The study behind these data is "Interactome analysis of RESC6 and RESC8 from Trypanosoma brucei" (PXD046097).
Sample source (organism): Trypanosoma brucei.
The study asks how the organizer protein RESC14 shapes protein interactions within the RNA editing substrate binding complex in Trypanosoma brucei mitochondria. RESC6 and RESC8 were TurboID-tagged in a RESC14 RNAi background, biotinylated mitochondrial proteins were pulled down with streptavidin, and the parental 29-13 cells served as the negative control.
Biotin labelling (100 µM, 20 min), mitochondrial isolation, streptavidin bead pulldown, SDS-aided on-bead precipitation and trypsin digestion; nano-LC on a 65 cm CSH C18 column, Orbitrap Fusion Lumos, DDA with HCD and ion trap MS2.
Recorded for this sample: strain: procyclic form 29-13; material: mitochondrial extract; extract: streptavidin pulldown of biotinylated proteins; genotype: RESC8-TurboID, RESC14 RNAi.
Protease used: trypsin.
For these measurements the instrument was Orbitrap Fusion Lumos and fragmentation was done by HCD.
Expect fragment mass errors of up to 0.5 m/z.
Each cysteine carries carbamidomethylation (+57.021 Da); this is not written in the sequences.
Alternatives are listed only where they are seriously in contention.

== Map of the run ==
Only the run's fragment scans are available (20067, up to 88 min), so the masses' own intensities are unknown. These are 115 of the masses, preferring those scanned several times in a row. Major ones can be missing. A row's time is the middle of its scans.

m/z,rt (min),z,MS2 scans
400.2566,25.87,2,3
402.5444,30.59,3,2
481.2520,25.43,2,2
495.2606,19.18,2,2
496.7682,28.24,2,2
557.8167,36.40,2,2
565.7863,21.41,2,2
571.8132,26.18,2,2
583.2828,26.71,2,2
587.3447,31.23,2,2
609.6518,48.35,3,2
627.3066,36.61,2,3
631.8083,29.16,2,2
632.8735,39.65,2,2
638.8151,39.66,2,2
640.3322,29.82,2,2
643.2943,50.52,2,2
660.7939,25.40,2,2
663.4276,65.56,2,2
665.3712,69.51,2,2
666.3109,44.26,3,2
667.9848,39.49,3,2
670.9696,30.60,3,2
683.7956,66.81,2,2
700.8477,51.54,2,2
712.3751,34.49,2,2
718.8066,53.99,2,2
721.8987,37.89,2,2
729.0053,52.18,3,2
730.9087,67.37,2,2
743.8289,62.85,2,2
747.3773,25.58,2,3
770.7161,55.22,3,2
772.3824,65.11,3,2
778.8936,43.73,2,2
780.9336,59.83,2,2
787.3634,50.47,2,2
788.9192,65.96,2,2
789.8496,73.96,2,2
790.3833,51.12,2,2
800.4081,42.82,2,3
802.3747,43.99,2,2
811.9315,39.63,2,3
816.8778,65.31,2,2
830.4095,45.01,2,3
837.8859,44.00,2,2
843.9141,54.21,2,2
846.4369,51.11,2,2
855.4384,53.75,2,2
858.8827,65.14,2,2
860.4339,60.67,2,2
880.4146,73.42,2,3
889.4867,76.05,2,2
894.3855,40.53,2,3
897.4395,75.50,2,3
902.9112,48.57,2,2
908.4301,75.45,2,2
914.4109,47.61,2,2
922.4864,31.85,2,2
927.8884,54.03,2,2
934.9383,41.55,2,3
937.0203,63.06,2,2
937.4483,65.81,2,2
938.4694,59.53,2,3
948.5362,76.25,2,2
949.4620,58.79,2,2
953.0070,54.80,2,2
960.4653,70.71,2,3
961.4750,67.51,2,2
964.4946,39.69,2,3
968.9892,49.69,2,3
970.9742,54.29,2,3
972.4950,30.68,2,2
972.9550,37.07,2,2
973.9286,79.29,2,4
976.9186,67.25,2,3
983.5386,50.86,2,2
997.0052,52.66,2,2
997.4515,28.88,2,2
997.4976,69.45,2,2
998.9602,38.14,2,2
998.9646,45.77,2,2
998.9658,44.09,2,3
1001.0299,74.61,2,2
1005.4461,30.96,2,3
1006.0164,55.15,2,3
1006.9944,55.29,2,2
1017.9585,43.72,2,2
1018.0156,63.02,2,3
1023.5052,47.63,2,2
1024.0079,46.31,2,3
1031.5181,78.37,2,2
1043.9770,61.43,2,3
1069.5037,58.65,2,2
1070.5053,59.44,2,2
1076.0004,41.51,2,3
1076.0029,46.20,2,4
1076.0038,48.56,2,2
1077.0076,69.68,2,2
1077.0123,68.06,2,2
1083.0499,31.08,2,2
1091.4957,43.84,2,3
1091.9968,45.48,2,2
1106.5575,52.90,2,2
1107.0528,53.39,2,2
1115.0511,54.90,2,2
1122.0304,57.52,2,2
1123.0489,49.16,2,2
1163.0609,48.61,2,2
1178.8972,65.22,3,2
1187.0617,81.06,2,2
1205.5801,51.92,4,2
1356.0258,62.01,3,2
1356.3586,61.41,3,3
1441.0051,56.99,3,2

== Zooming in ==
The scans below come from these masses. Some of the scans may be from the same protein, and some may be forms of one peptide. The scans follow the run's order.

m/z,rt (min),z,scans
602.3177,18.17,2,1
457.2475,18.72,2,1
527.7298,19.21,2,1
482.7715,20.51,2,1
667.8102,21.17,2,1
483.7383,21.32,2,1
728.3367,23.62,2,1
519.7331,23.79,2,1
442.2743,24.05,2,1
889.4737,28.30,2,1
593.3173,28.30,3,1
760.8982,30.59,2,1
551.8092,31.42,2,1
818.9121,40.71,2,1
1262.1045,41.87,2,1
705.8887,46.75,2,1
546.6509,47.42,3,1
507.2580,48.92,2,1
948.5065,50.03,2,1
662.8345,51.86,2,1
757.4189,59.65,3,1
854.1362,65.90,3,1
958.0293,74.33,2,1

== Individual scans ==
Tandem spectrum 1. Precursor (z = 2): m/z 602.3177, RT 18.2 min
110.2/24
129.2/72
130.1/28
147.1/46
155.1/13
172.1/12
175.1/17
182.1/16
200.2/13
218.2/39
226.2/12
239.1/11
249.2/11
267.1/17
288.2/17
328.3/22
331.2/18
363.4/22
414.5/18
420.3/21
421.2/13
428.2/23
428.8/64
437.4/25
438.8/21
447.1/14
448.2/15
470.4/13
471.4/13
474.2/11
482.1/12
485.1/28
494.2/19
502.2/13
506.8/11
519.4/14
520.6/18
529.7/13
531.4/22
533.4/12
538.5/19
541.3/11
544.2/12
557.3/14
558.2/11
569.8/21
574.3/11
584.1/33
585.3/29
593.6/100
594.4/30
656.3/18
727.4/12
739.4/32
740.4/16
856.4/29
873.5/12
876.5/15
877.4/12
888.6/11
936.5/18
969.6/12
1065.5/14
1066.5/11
Proposed peptides:
#1 QAQHHAAELAK - 0.99
From: Basal body component (Tb08.11J15.740, Q57YK8)
Ions assigned: 147.1 y1 | 218.2 y2 | 331.2 y3 | 531.4 y5 | 739.4 y7 | 876.5 y8 | 438.8 y8++ | 538.5 y10++ | 200.2 b2 | 873.5 b8 | 129.2 y1-H2O | 182.1 b2-H2O | 448.2 b4-NH3 | 656.3 b6-NH3 | 727.4 b7-NH3 | 856.4 b8-NH3 | 969.6 b9-NH3 | 172.1 a2 | 585.3 y6-NH3 or b5-NH3 | 593.6 prec-H2O++ | 110.2 Imm-H | 740.4 y7 iso1

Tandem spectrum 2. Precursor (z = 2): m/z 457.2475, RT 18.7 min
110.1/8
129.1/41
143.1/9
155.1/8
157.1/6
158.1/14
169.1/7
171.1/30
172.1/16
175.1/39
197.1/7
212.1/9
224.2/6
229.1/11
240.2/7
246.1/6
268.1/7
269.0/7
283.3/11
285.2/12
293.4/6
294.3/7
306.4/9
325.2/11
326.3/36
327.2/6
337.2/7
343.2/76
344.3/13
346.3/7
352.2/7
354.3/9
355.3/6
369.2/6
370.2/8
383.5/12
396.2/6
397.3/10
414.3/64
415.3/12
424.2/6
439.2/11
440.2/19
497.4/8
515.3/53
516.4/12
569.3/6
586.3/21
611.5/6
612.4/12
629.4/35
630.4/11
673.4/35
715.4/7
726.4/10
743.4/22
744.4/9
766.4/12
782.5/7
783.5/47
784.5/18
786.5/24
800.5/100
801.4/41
Proposed peptides:
#1 IGNNTAPAR - 0.99
From: 73 kDa paraflagellar rod protein (Tb03.26J7.510, Q580L2)
Ions assigned: 175.1 y1 | 246.1 y2 | 343.2 y3 | 414.3 y4 | 515.3 y5 | 629.4 y6 | 743.4 y7 | 800.5 y8 | 171.1 b2 | 285.2 b3 | 157.1 y1-H2O | 158.1 y1-NH3 | 325.2 y3-H2O | 326.3 y3-NH3 | 396.2 y4-H2O | 397.3 y4-NH3 | 497.4 y5-H2O | 611.5 y6-H2O | 612.4 y6-NH3 | 782.5 y8-H2O | 268.1 b3-NH3 | 143.1 a2 | 415.3 y4 iso1 | 516.4 y5 iso1 | 630.4 y6 iso1 | 744.4 y7 iso1 | 801.4 y8 iso1

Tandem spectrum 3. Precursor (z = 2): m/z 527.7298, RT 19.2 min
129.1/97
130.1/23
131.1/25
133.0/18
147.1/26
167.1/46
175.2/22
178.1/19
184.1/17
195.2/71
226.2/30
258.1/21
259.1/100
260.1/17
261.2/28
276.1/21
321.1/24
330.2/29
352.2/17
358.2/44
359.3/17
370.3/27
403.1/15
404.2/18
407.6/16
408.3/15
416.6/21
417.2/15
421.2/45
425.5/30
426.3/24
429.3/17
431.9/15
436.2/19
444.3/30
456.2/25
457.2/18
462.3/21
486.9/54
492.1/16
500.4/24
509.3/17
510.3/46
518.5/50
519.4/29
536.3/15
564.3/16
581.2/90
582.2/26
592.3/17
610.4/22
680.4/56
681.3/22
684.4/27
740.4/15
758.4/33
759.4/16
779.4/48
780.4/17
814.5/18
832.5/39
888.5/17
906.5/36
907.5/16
Proposed peptides:
#1 QM[+15.9949]VVCCNK - 0.99
From: Elongation factor 1-alpha 1 (TEF1, P86934)
Ions assigned: 147.1 y1 | 261.2 y2 | 421.2 y3 | 581.2 y4 | 680.4 y5 | 779.4 y6 | 276.1 b2 | 129.1 y1-H2O | 404.2 y3-NH3 | 564.3 y4-NH3 | 258.1 b2-H2O | 259.1 b2-NH3 | 358.2 b3-NH3 | 456.2 b4-H2O | 518.5 prec-H2O++ | 582.2 y4 iso1 | 681.3 y5 iso1 | 780.4 y6 iso1

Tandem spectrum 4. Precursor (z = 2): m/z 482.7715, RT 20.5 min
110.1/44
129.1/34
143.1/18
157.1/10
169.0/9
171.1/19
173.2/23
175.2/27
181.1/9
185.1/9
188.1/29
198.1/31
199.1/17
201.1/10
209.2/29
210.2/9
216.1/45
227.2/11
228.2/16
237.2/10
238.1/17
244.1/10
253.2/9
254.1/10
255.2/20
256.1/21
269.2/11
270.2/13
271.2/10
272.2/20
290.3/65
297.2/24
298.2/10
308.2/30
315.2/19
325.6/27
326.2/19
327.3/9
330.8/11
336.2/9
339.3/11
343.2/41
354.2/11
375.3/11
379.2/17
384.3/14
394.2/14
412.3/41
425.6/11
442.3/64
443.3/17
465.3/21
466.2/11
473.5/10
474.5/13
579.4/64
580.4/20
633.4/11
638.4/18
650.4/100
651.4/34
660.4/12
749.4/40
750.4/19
Proposed peptides:
#1 NTVAHVAPR - 0.99
From: Uncharacterized protein (Tb10.61.2190, Q388F0)
Ions assigned: 175.2 y1 | 272.2 y2 | 343.2 y3 | 442.3 y4 | 579.4 y5 | 290.3 y5++ | 650.4 y6 | 749.4 y7 | 375.3 y7++ | 216.1 b2 | 315.2 b3 | 157.1 y1-H2O | 255.2 y2-NH3 | 633.4 y6-NH3 | 198.1 b2-H2O | 297.2 b3-H2O | 188.1 a2 | 110.1 Imm-H | 443.3 y4 iso1 | 580.4 y5 iso1 | 651.4 y6 iso1 | 750.4 y7 iso1

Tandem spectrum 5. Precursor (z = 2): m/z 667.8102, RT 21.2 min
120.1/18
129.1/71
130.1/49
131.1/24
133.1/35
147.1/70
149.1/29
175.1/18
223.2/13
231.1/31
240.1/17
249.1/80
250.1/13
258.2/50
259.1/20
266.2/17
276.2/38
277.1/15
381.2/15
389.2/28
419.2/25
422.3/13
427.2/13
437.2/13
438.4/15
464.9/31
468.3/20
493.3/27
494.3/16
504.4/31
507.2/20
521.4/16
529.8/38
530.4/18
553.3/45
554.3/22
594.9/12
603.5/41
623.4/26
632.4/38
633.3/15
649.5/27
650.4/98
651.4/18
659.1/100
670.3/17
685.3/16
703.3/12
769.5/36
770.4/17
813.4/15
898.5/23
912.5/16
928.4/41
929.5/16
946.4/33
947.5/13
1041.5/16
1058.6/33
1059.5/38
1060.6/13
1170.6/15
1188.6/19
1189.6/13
Proposed peptides:
#1 EFCEHKDIEK - 0.99
From: 3-beta hydroxysteroid dehydrogenase/isomerase domain-containing protein (Tb10.05.0070, Q388N6)
Ions assigned: 147.1 y1 | 276.2 y2 | 389.2 y3 | 504.4 y4 | 632.4 y5 | 769.5 y6 | 898.5 y7 | 1058.6 y8 | 529.8 y8++ | 603.5 y9++ | 277.1 b2 | 437.2 b3 | 703.3 b5 | 946.4 b7 | 1059.5 b8 | 1188.6 b9 | 129.1 y1-H2O | 258.2 y2-H2O | 419.2 b3-H2O | 685.3 b5-H2O | 813.4 b6-H2O | 928.4 b7-H2O | 1170.6 b9-H2O | 249.1 a2 | 1041.5 b8-H2O or y8-NH3 | 659.1 prec-H2O++ | 120.1 Imm-F | 633.3 y5 iso1 | 770.4 y6 iso1 | 929.5 b7-H2O iso1 | 947.5 b7 iso1 | 1060.6 b8 iso1 | 1189.6 b9 iso1

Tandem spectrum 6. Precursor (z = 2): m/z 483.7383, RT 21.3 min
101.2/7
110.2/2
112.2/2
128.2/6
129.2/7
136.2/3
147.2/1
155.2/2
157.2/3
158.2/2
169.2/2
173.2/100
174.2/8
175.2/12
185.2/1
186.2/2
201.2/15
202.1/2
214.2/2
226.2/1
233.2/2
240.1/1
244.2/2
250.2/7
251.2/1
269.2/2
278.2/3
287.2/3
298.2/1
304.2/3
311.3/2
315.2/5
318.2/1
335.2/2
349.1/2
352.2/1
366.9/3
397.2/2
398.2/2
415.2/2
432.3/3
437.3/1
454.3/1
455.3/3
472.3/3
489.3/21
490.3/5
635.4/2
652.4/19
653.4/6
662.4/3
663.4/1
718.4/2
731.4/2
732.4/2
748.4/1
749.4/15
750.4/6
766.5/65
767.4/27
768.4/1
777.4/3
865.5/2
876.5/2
Proposed peptides:
#1 TVNYGQER - 0.99
From: Elongation factor 1-alpha 1 (TEF1, P86934)
Ions assigned: 175.2 y1 | 304.2 y2 | 432.3 y3 | 489.3 y4 | 652.4 y5 | 766.5 y6 | 865.5 y7 | 201.2 b2 | 315.2 b3 | 157.2 y1-H2O | 415.2 y3-NH3 | 472.3 y4-NH3 | 749.4 y6-NH3 | 173.2 a2 | 136.2 Imm-Y | 490.3 y4 iso1 | 653.4 y5 iso1 | 750.4 y6-NH3 iso1 | 767.4 y6 iso1

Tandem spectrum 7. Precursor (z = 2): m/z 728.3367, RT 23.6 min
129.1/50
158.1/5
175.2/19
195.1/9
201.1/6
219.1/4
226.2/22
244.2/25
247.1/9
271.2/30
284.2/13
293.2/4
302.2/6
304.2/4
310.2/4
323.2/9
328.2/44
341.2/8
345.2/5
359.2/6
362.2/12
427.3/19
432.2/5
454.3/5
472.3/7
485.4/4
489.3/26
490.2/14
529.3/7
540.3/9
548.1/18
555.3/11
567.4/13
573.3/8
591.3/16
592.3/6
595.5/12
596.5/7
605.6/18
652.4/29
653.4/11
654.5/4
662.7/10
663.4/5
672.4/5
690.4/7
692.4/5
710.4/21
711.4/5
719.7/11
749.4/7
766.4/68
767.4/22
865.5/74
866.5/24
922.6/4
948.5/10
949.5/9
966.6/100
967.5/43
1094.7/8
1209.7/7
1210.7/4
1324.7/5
Relative to scan 6, this peptide measures about 489.20 Da heavier. Shared peaks include that scan's y1, y2, y3, y4, y5, y6 and y7. Shifted by that mass: scan 6's b2 to 690.4 (b6 here).
Proposed peptides:
#1 MDDKTVNYGQER - 0.99
From: Elongation factor 1-alpha 1 (TEF1, P86934)
Ions assigned: 175.2 y1 | 304.2 y2 | 432.2 y3 | 489.3 y4 | 652.4 y5 | 766.4 y6 | 865.5 y7 | 966.6 y8 | 1094.7 y9 | 548.1 y9++ | 1209.7 y10 | 605.6 y10++ | 1324.7 y11 | 247.1 b2 | 362.2 b3 | 490.2 b4 | 591.3 b5 | 690.4 b6 | 749.4 y6-NH3 | 948.5 y8-H2O | 573.3 b5-H2O | 672.4 b6-H2O | 219.1 a2 | 719.7 prec-H2O++ | 592.3 b5 iso1 | 653.4 y5 iso1 | 767.4 y6 iso1 | 866.5 y7 iso1 | 1210.7 y10 iso1

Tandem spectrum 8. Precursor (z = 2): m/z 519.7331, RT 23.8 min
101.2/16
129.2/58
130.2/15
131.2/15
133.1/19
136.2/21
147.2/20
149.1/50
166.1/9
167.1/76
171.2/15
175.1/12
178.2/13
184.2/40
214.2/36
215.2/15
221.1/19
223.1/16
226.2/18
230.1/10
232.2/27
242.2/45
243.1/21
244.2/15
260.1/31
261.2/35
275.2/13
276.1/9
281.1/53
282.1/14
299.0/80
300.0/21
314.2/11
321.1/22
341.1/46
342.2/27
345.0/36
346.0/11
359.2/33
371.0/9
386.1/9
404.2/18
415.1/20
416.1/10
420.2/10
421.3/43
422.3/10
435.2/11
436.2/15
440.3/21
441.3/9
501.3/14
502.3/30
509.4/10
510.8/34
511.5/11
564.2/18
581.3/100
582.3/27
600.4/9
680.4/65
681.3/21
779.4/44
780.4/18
Compared with scan 3, the neutral mass is about 15.99 Da lighter. Shared peaks include that scan's y1, y2, y3, y4, y5 and y6. Moved by the same mass: scan 3's b2 to 260.1.
Proposed peptides:
#1 QMVVCCNK - 0.99
From: Elongation factor 1-alpha 1 (TEF1, P86934)
Ions assigned: 147.2 y1 | 261.2 y2 | 421.3 y3 | 581.3 y4 | 680.4 y5 | 779.4 y6 | 260.1 b2 | 359.2 b3 | 129.2 y1-H2O | 404.2 y3-NH3 | 564.2 y4-NH3 | 242.2 b2-H2O | 440.3 b4-H2O | 600.4 b5-H2O | 101.2 a1 | 232.2 a2 | 341.1 b3-H2O or y5++ | 510.8 prec-H2O++ | 422.3 y3 iso1 | 582.3 y4 iso1 | 681.3 y5 iso1 | 780.4 y6 iso1

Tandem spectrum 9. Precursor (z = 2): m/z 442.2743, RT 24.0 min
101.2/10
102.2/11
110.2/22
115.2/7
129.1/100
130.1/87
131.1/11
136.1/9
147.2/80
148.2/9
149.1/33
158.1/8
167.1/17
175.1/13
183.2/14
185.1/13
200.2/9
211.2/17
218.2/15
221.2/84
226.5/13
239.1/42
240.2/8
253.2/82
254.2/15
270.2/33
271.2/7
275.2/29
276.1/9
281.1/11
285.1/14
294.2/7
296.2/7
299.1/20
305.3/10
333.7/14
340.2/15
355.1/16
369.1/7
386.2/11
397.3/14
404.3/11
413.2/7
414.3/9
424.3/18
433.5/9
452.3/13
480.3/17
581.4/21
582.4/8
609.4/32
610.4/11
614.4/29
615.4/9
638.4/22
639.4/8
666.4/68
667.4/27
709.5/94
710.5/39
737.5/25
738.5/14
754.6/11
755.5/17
Proposed peptides:
#1 IRPLEGAK - 0.99
From: 3-beta hydroxysteroid dehydrogenase/isomerase domain-containing protein (Tb10.05.0070, Q388N6)
Ions assigned: 147.2 y1 | 218.2 y2 | 275.2 y3 | 404.3 y4 | 614.4 y6 | 270.2 b2 | 480.3 b4 | 609.4 b5 | 666.4 b6 | 737.5 b7 | 369.1 b7++ | 129.1 y1-H2O | 200.2 y2-H2O | 253.2 b2-NH3 | 296.2 b5-H2O++ | 433.5 prec-H2O++ | 610.4 b5 iso1 | 615.4 y6 iso1 | 667.4 b6 iso1 | 738.5 b7 iso1

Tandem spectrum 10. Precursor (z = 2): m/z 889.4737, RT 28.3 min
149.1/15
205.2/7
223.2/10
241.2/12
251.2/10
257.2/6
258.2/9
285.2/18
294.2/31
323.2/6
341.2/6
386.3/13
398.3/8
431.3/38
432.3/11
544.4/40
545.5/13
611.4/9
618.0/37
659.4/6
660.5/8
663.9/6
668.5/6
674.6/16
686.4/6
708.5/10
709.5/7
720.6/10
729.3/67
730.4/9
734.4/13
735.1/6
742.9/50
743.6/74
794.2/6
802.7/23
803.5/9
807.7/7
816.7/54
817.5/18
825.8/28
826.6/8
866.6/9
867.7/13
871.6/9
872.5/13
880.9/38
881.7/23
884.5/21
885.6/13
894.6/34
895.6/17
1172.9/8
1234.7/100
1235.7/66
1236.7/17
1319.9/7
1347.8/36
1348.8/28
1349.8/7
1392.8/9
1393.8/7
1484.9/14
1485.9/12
Proposed peptides:
#1 TRKPQGPEPGADIHFK - 0.99
From: Chaperone protein DNAJ, putative (Tb09.211.0330, Q38EC6)
Ions assigned: 294.2 y2 | 431.3 y3 | 544.4 y4 | 659.4 y5 | 884.5 y8 | 1392.8 y13 | 258.2 b2 | 386.3 b3 | 611.4 b5 | 668.5 b6 | 894.6 b8 | 1234.7 b12 | 618.0 b12++ | 1347.8 b13 | 674.6 b13++ | 1484.9 b14 | 742.9 b14++ | 816.7 b15++ | 241.2 b2-NH3 | 1319.9 a13 | 866.6 y8-H2O or a8 | 880.9 prec-H2O++ | 432.3 y3 iso1 | 545.5 y4 iso1 | 885.6 y8 iso1 | 895.6 b8 iso1 | 1235.7 b12 iso1 | 1348.8 b13 iso1 | 1393.8 y13 iso1 | 1485.9 b14 iso1

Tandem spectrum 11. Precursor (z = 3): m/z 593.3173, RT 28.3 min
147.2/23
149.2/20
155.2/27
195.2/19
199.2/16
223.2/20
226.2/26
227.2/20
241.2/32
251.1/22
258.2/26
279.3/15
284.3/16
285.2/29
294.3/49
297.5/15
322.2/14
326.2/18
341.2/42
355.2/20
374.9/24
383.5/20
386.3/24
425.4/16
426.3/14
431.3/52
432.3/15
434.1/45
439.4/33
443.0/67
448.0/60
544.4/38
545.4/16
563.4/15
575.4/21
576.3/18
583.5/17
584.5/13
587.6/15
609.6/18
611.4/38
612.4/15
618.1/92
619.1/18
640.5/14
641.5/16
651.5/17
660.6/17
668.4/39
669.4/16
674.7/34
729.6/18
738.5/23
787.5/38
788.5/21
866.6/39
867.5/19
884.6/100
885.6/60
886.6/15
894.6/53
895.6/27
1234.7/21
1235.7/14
Same neutral mass as scan 10, in a different charge state and at about the same time. The peaks in common include scan 10's b8, b12, b12++, b13++, y2, y3, y4 and y8.
Proposed peptides:
#1 TRKPQGPEPGADIHFK - 0.99
From: Chaperone protein DNAJ, putative (Tb09.211.0330, Q38EC6)
Ions assigned: 147.2 y1 | 294.3 y2 | 431.3 y3 | 544.4 y4 | 787.5 y7 | 884.6 y8 | 443.0 y8++ | 258.2 b2 | 386.3 b3 | 611.4 b5 | 668.4 b6 | 383.5 b7++ | 894.6 b8 | 448.0 b8++ | 1234.7 b12 | 618.1 b12++ | 674.7 b13++ | 641.5 y5-H2O | 575.4 y11-H2O++ | 241.2 b2-NH3 | 651.5 b6-NH3 | 583.5 a5 | 640.5 a6 | 587.6 prec-H2O+++ | 432.3 y3 iso1 | 545.4 y4 iso1 | 612.4 b5 iso1 | 669.4 b6 iso1 | 788.5 y7 iso1 | 885.6 y8 iso1 | 895.6 b8 iso1 | 1235.7 b12 iso1

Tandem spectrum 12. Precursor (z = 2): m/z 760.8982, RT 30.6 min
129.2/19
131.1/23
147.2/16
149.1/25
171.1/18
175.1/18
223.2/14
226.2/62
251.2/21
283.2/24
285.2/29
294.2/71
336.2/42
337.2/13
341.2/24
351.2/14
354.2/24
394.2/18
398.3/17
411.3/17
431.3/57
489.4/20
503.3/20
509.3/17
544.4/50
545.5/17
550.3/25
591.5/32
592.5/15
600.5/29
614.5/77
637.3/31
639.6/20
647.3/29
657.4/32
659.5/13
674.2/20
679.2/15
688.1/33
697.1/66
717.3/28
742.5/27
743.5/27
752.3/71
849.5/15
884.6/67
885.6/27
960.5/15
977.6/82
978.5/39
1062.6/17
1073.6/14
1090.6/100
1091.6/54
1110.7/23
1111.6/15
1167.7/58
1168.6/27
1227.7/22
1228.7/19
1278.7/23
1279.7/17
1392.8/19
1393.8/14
Against scan 11, this peptide measures about 257.15 Da lighter. The peaks in common include scan 11's y1, y2, y3, y4 and y8. Moved by the same mass, divided by the ion's charge: that scan's b5 to 354.2 (b3 here), b6 to 411.3 (b4 here), b8 to 637.3 (b6 here), b12 to 977.6 (b10 here), b12++ to 489.4 (b10++ here).
Proposed peptides:
#1 KPQGPEPGADIHFK - 0.99
From: Chaperone protein DNAJ, putative (Tb09.211.0330, Q38EC6)
Ions assigned: 147.2 y1 | 294.2 y2 | 431.3 y3 | 544.4 y4 | 659.5 y5 | 884.6 y8 | 1110.7 y10 | 1167.7 y11 | 1392.8 y13 | 697.1 y13++ | 226.2 b2 | 354.2 b3 | 411.3 b4 | 637.3 b6 | 977.6 b10 | 489.4 b10++ | 1090.6 b11 | 1227.7 b12 | 614.5 b12++ | 129.2 y1-H2O | 336.2 b3-H2O | 717.3 b7-NH3 | 960.5 b10-NH3 | 1073.6 b11-NH3 | 1062.6 a11 | 394.2 b4-NH3 or y7++ | 688.1 b13++ or y13-H2O++ | 752.3 prec-H2O++ | 545.5 y4 iso1 | 885.6 y8 iso1 | 978.5 b10 iso1 | 1091.6 b11 iso1 | 1111.6 y10 iso1 | 1168.6 y11 iso1 | 1228.7 b12 iso1 | 1393.8 y13 iso1

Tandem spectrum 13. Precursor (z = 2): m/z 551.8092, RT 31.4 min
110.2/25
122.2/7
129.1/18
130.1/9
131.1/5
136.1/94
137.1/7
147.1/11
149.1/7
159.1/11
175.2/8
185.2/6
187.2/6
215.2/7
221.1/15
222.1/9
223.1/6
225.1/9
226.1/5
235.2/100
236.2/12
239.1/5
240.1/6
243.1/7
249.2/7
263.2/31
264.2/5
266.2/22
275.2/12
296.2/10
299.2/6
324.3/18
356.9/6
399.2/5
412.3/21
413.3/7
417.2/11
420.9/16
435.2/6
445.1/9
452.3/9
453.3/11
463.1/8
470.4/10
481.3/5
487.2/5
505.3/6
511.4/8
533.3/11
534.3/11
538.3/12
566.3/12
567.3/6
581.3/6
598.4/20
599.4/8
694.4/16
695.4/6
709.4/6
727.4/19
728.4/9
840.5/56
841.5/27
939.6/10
Proposed peptides:
#1 YVLEWHKK - 0.99
From: Uncharacterized protein (Tb09.160.3800, Q38F25)
Ions assigned: 147.1 y1 | 275.2 y2 | 412.3 y3 | 598.4 y4 | 727.4 y5 | 840.5 y6 | 420.9 y6++ | 939.6 y7 | 470.4 y7++ | 263.2 b2 | 505.3 b4 | 129.1 y1-H2O | 581.3 y4-NH3 | 709.4 y5-H2O | 487.2 b4-H2O | 235.2 a2 | 110.2 Imm-H | 159.1 Imm-W | 413.3 y3 iso1 | 599.4 y4 iso1 | 728.4 y5 iso1 | 841.5 y6 iso1

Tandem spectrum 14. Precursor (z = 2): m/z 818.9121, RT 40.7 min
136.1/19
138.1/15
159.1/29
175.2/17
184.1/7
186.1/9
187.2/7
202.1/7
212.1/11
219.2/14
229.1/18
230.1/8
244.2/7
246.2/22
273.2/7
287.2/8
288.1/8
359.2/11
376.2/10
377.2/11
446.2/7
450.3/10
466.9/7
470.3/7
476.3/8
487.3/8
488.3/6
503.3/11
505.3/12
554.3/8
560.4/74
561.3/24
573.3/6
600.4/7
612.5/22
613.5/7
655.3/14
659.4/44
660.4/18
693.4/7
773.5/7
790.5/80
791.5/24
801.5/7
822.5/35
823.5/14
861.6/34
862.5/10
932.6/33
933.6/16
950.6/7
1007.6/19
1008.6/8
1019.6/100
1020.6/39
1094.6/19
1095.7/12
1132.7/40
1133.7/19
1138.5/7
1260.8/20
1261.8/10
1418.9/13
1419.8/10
Proposed peptides:
#1 AM[+15.9949]GTQISAAPGSVGFAR - 0.99
From: GTP-binding protein, putative (Tb10.6k15.3230, Q38AM0)
Ions assigned: 175.2 y1 | 246.2 y2 | 450.3 y4 | 693.4 y7 | 790.5 y8 | 861.6 y9 | 932.6 y10 | 466.9 y10++ | 1019.6 y11 | 1132.7 y12 | 1260.8 y13 | 1418.9 y15 | 219.2 b2 | 377.2 b4 | 505.3 b5 | 376.2 y3-NH3 | 773.5 y8-NH3 | 202.1 b2-NH3 | 359.2 b4-H2O | 487.3 b5-H2O | 600.4 b6-H2O | 791.5 y8 iso1 | 862.5 y9 iso1 | 933.6 y10 iso1 | 1020.6 y11 iso1 | 1133.7 y12 iso1 | 1261.8 y13 iso1 | 1419.8 y15 iso1

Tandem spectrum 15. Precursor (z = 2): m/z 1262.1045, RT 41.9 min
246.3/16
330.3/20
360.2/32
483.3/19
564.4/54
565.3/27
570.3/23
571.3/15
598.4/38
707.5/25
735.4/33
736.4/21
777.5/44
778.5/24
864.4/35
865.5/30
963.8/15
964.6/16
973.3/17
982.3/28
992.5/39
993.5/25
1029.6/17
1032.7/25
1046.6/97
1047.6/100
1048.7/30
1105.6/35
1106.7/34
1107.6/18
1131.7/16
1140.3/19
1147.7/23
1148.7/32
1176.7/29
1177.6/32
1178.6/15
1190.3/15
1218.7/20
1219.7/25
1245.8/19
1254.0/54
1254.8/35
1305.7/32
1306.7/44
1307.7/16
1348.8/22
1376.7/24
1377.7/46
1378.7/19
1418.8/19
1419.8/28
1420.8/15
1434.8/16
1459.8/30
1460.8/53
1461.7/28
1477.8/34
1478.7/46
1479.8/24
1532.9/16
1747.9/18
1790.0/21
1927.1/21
Proposed peptides:
#1 SIEMHHEQLAEATPGDNVGFNVK - 0.99
From: Elongation factor 1-alpha 1 (TEF1, P86934)
Ions assigned: 246.3 y2 | 360.2 y3 | 564.4 y5 | 777.5 y7 | 1046.6 y10 | 1147.7 y11 | 1218.7 y12 | 1418.8 y14 | 963.8 y18++ | 330.3 b3 | 598.4 b5 | 735.4 b6 | 864.4 b7 | 992.5 b8 | 1105.6 b9 | 1176.7 b10 | 1305.7 b11 | 1376.7 b12 | 1477.8 b13 | 1029.6 y10-NH3 | 1459.8 b13-H2O | 1460.8 b13-NH3 | 570.3 a5 | 707.5 a6 | 964.6 a8 | 1148.7 a10 | 1348.8 a12 | 565.3 y5 iso1 | 778.5 y7 iso1 | 993.5 b8 iso1 | 1461.7 b13-NH3 iso1

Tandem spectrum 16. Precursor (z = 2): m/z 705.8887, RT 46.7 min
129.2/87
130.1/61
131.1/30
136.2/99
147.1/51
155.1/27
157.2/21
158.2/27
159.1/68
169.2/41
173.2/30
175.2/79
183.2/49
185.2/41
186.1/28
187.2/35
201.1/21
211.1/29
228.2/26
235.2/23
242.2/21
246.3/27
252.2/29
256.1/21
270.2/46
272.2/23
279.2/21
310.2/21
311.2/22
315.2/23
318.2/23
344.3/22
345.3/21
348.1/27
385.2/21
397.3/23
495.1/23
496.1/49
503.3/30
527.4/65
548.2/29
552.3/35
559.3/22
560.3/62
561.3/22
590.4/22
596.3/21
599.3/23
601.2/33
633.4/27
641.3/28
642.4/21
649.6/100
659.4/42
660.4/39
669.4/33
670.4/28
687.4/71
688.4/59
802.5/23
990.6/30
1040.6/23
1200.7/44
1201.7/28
Proposed peptides:
#1 LPPLHELDVSYK - 0.99
From: 3-beta hydroxysteroid dehydrogenase/isomerase domain-containing protein (Tb10.05.0070, Q388N6)
Ions assigned: 147.1 y1 | 310.2 y2 | 397.3 y3 | 990.6 y8 | 552.3 y9++ | 1200.7 y10 | 649.6 y11++ | 211.1 b2 | 687.4 b6 | 344.3 b6++ | 129.2 y1-H2O | 669.4 b6-H2O | 183.2 a2 | 136.2 Imm-Y | 1201.7 y10 iso1

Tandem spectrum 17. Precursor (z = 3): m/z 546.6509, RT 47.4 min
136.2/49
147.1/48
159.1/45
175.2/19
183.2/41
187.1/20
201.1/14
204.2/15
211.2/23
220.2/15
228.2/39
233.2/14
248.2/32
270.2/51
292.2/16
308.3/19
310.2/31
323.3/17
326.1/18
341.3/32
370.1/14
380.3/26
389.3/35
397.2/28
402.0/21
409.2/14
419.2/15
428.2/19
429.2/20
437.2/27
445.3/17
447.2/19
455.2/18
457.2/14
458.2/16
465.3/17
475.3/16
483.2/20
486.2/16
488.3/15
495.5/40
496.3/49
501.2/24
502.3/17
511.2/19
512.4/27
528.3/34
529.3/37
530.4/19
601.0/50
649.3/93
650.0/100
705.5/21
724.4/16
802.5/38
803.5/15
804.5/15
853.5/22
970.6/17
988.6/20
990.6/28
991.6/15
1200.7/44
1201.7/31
Against scan 16, the neutral mass is about 227.17 Da heavier. Shared peaks include scan 16's y1, y2, y3, y8, y10 and y11++. Shifted by that mass, divided by the ion's charge: that scan's b6++ to 458.2 (b8++ here).
Proposed peptides:
#1 VKLPPLHELDVSYK - 0.99
From: 3-beta hydroxysteroid dehydrogenase/isomerase domain-containing protein (Tb10.05.0070, Q388N6)
Ions assigned: 147.1 y1 | 310.2 y2 | 397.2 y3 | 496.3 y4 | 724.4 y6 | 853.5 y7 | 990.6 y8 | 495.5 y8++ | 1200.7 y10 | 601.0 y10++ | 649.3 y11++ | 228.2 b2 | 341.3 b3 | 458.2 b8++ | 292.2 y2-H2O | 380.3 y3-NH3 | 211.2 b2-NH3 | 323.3 b3-H2O | 136.2 Imm-Y | 991.6 y8 iso1 | 1201.7 y10 iso1

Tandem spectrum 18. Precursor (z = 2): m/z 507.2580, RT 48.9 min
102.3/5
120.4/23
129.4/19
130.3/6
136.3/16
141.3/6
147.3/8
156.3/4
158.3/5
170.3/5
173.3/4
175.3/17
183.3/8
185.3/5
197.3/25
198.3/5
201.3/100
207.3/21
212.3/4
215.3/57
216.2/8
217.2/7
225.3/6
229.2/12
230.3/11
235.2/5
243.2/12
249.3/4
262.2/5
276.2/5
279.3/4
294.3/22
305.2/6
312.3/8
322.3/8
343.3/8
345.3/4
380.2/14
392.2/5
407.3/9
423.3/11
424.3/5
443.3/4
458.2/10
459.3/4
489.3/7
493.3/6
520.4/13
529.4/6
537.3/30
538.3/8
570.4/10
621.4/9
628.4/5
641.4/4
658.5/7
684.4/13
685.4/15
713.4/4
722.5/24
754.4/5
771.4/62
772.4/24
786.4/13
Proposed peptides:
#1 EISFNTFR - 0.99
From: Chaperone protein DNAJ, putative (Tb09.211.0330, Q38EC6)
Ions assigned: 175.3 y1 | 322.3 y2 | 423.3 y3 | 537.3 y4 | 684.4 y5 | 771.4 y6 | 243.2 b2 | 158.3 y1-NH3 | 305.2 y2-NH3 | 754.4 y6-NH3 | 225.3 b2-H2O | 312.3 b3-H2O | 215.3 a2 | 538.3 y4 iso1 | 772.4 y6 iso1

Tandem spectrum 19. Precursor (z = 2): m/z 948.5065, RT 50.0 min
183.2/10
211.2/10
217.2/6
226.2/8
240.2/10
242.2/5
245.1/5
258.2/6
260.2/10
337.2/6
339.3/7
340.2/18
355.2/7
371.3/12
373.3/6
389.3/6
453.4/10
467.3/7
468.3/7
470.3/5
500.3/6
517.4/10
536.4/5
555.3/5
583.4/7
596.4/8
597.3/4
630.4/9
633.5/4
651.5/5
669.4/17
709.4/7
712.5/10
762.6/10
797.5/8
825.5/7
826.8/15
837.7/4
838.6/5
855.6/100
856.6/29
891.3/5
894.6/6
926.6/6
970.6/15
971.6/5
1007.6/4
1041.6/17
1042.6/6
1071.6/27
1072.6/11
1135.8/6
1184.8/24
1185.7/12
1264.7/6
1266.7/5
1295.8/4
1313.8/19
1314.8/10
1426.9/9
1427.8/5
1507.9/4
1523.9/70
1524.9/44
Proposed peptides:
#1 DEKPLELTDPQLQELK - 0.99
From: Chaperone protein DNAJ, putative (Tb09.211.0330, Q38EC6)
Ions assigned: 260.2 y2 | 389.3 y3 | 517.4 y4 | 630.4 y5 | 855.6 y7 | 970.6 y8 | 1071.6 y9 | 536.4 y9++ | 1184.8 y10 | 1313.8 y11 | 1426.9 y12 | 1523.9 y13 | 762.6 y13++ | 826.8 y14++ | 891.3 y15++ | 245.1 b2 | 373.3 b3 | 470.3 b4 | 583.4 b5 | 712.5 b6 | 825.5 b7 | 926.6 b8 | 1041.6 b9 | 1266.7 b11 | 1507.9 b13 | 242.2 y2-H2O | 371.3 y3-H2O | 500.3 y4-NH3 | 837.7 y7-H2O | 838.6 y7-NH3 | 1295.8 y11-H2O | 355.2 b3-H2O | 453.4 b4-NH3 | 217.2 a2 | 797.5 a7 | 856.6 y7 iso1 | 971.6 y8 iso1 | 1042.6 b9 iso1 | 1072.6 y9 iso1 | 1185.7 y10 iso1 | 1314.8 y11 iso1 | 1427.8 y12 iso1 | 1524.9 y13 iso1

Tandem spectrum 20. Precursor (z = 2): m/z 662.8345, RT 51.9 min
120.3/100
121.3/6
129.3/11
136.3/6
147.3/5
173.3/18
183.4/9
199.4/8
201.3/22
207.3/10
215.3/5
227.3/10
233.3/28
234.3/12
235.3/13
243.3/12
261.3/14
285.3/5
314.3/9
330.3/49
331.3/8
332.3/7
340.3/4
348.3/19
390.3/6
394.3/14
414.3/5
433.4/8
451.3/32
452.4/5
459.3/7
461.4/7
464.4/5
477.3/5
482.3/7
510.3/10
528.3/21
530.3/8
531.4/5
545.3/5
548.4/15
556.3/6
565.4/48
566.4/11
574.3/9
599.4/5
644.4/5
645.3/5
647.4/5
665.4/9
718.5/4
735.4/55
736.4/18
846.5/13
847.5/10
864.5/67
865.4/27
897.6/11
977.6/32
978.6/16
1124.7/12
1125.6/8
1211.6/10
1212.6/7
Proposed peptides:
#1 LSFLEAVNGCSK - 0.99
From: Chaperone protein DNAJ, putative (Tb09.211.0330, Q38EC6)
Ions assigned: 147.3 y1 | 234.3 y2 | 394.3 y3 | 451.3 y4 | 565.4 y5 | 735.4 y7 | 864.5 y8 | 977.6 y9 | 1124.7 y10 | 1211.6 y11 | 201.3 b2 | 348.3 b3 | 461.4 b4 | 548.4 y5-NH3 | 647.4 y6-NH3 | 718.5 y7-NH3 | 846.5 y8-H2O | 183.4 b2-H2O | 330.3 b3-H2O | 173.3 a2 | 120.3 Imm-F | 452.4 y4 iso1 | 566.4 y5 iso1 | 736.4 y7 iso1 | 865.4 y8 iso1 | 978.6 y9 iso1 | 1125.6 y10 iso1 | 1212.6 y11 iso1

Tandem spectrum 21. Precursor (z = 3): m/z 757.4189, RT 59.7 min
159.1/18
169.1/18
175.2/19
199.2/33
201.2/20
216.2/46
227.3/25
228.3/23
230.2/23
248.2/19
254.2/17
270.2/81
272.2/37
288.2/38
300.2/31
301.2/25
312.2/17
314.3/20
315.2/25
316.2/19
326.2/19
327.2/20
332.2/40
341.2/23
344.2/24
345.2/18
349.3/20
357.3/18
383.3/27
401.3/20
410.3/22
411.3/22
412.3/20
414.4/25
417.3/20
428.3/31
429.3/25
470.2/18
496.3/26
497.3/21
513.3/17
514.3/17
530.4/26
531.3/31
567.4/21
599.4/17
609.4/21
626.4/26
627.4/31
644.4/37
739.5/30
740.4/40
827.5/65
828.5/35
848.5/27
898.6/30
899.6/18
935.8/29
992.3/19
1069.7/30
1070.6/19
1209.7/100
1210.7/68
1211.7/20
Proposed peptides:
#1 SSILSAISSSKPTIAPYAFTTK - 0.90
From: GTP-binding protein, putative (Tb10.6k15.3230, Q38AM0)
Ions assigned: 248.2 y2 | 349.3 y3 | 496.3 y4 | 567.4 y5 | 827.5 y7 | 414.4 y7++ | 898.6 y8 | 1209.7 y11 | 935.8 y18++ | 992.3 y19++ | 175.2 b2 | 288.2 b3 | 401.3 b4 | 531.3 b11++ | 230.2 y2-H2O | 270.2 b3-H2O | 383.3 b4-H2O | 644.4 a7 | 828.5 y7 iso1 | 899.6 y8 iso1 | 1210.7 y11 iso1

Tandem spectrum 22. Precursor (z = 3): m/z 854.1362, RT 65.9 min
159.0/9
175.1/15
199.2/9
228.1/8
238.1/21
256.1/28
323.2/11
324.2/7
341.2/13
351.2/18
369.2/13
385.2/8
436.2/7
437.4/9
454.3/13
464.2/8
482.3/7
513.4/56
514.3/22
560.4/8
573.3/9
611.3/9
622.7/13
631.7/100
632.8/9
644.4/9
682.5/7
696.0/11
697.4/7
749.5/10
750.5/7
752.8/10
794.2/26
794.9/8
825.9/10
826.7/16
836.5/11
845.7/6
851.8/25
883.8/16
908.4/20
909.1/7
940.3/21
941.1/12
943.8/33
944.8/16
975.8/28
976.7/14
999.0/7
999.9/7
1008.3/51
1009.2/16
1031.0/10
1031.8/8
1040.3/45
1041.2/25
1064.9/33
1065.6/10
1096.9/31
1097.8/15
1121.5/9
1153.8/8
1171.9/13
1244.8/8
Proposed peptides:
#1 GPTLLEALDM[+15.9949]LEPPVRPSDKPLR - 0.99
From: Elongation factor 1-alpha 1 (TEF1, P86934)
Ions assigned: 175.1 y1 | 385.2 y3 | 513.4 y4 | 631.7 y11++ | 696.0 y12++ | 825.9 y14++ | 883.8 y15++ | 940.3 y16++ | 975.8 y17++ | 1040.3 y18++ | 1096.9 y19++ | 256.1 b3 | 369.2 b4 | 482.3 b5 | 611.3 b6 | 682.5 b7 | 697.4 y6-H2O | 1244.8 y11-NH3 | 238.1 b3-H2O | 351.2 b4-H2O | 228.1 a3 | 341.2 a4 | 454.3 a5 | 464.2 b5-H2O or y12+++ | 514.3 y4 iso1

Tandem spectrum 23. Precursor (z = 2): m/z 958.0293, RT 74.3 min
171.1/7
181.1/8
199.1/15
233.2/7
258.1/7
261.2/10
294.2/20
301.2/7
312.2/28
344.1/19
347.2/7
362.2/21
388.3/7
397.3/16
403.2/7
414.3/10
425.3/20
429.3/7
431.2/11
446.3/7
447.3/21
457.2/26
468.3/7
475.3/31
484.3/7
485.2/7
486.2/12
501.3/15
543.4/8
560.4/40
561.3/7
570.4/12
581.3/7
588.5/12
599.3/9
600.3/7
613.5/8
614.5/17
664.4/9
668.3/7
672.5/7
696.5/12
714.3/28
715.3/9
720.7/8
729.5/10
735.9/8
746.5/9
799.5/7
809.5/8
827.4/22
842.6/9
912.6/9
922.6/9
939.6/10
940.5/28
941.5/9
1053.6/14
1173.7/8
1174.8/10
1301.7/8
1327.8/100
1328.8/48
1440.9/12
Proposed peptides:
#1 YPTLIPEGSDLDLLLQK - 0.99
From: 3-beta hydroxysteroid dehydrogenase/isomerase domain-containing protein (Tb10.05.0070, Q388N6)
Ions assigned: 388.3 y3 | 501.3 y4 | 614.5 y5 | 729.5 y6 | 842.6 y7 | 1327.8 y12 | 664.4 y12++ | 1440.9 y13 | 261.2 b2 | 362.2 b3 | 475.3 b4 | 588.5 b5 | 1301.7 b12 | 258.1 y2-NH3 | 484.3 y4-NH3 | 939.6 y8-H2O | 344.1 b3-H2O | 457.2 b4-H2O | 570.4 b5-H2O | 668.3 b6-NH3 | 233.2 a2 | 447.3 a4 | 560.4 a5 | 940.5 b9-H2O or y8-NH3 | 1328.8 y12 iso1

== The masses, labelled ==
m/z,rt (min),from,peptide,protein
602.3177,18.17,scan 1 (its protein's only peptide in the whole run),QAQHHAAELAK,Tb08.11J15.740 (rests on one peptide)
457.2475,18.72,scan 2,IGNNTAPAR,Tb03.26J7.510
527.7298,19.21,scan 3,QM[+15.9949]VVCCNK,TEF1
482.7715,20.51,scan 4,NTVAHVAPR,Uncharacterized protein (Q388F0)
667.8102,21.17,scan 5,EFCEHKDIEK,3-beta hydroxysteroid dehydrogenase/isomerase domain-containing protein (Q388N6)
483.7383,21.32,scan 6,TVNYGQER,TEF1
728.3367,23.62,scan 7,MDDKTVNYGQER,TEF1
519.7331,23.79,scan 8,QMVVCCNK,TEF1
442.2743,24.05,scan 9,IRPLEGAK,3-beta hydroxysteroid dehydrogenase/isomerase domain-containing protein (Q388N6)
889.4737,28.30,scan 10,TRKPQGPEPGADIHFK,"Chaperone protein DNAJ, putative (Q38EC6)"
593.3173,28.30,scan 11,TRKPQGPEPGADIHFK,"Chaperone protein DNAJ, putative (Q38EC6)"
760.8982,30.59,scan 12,KPQGPEPGADIHFK,"Chaperone protein DNAJ, putative (Q38EC6)"
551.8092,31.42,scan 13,YVLEWHKK,Uncharacterized protein (Q38F25)
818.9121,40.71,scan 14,AM[+15.9949]GTQISAAPGSVGFAR,"GTP-binding protein, putative (Q38AM0)"
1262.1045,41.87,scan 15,SIEMHHEQLAEATPGDNVGFNVK,TEF1
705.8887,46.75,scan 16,LPPLHELDVSYK,3-beta hydroxysteroid dehydrogenase/isomerase domain-containing protein (Q388N6)
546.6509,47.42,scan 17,VKLPPLHELDVSYK,3-beta hydroxysteroid dehydrogenase/isomerase domain-containing protein (Q388N6)
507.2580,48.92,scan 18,EISFNTFR,"Chaperone protein DNAJ, putative (Q38EC6)"
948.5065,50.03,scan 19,DEKPLELTDPQLQELK,"Chaperone protein DNAJ, putative (Q38EC6)"
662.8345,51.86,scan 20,LSFLEAVNGCSK,"Chaperone protein DNAJ, putative (Q38EC6)"
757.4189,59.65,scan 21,SSILSAISSSKPTIAPYAFTTK,"GTP-binding protein, putative (Q38AM0)"
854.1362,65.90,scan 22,GPTLLEALDM[+15.9949]LEPPVRPSDKPLR,TEF1
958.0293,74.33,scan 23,YPTLIPEGSDLDLLLQK,3-beta hydroxysteroid dehydrogenase/isomerase domain-containing protein (Q388N6)

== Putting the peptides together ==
- Scans 3, 6, 7, 8, 15 and 22: 5 peptides of Elongation factor 1-alpha 1 (TEF1, P86934). These scans cover residues 147-166, 213-235 and 279-301 of its 449 residues.
- Scans 5, 9, 16, 17 and 23: 5 peptides of 3-beta hydroxysteroid dehydrogenase/isomerase domain-containing protein (Tb10.05.0070, Q388N6). These scans cover residues 112-121, 128-144, 399-412 and 464-471 of its 485 residues.
- Scans 10, 11, 12, 18, 19 and 20: 5 peptides of Chaperone protein DNAJ, putative (Tb09.211.0330, Q38EC6). These scans cover residues 68-83, 86-105 and 310-325 of its 334 residues.
- Scans 14 and 21: 2 peptides of GTP-binding protein, putative (Tb10.6k15.3230, Q38AM0). These scans cover residues 75-91 and 188-209 of its 472 residues.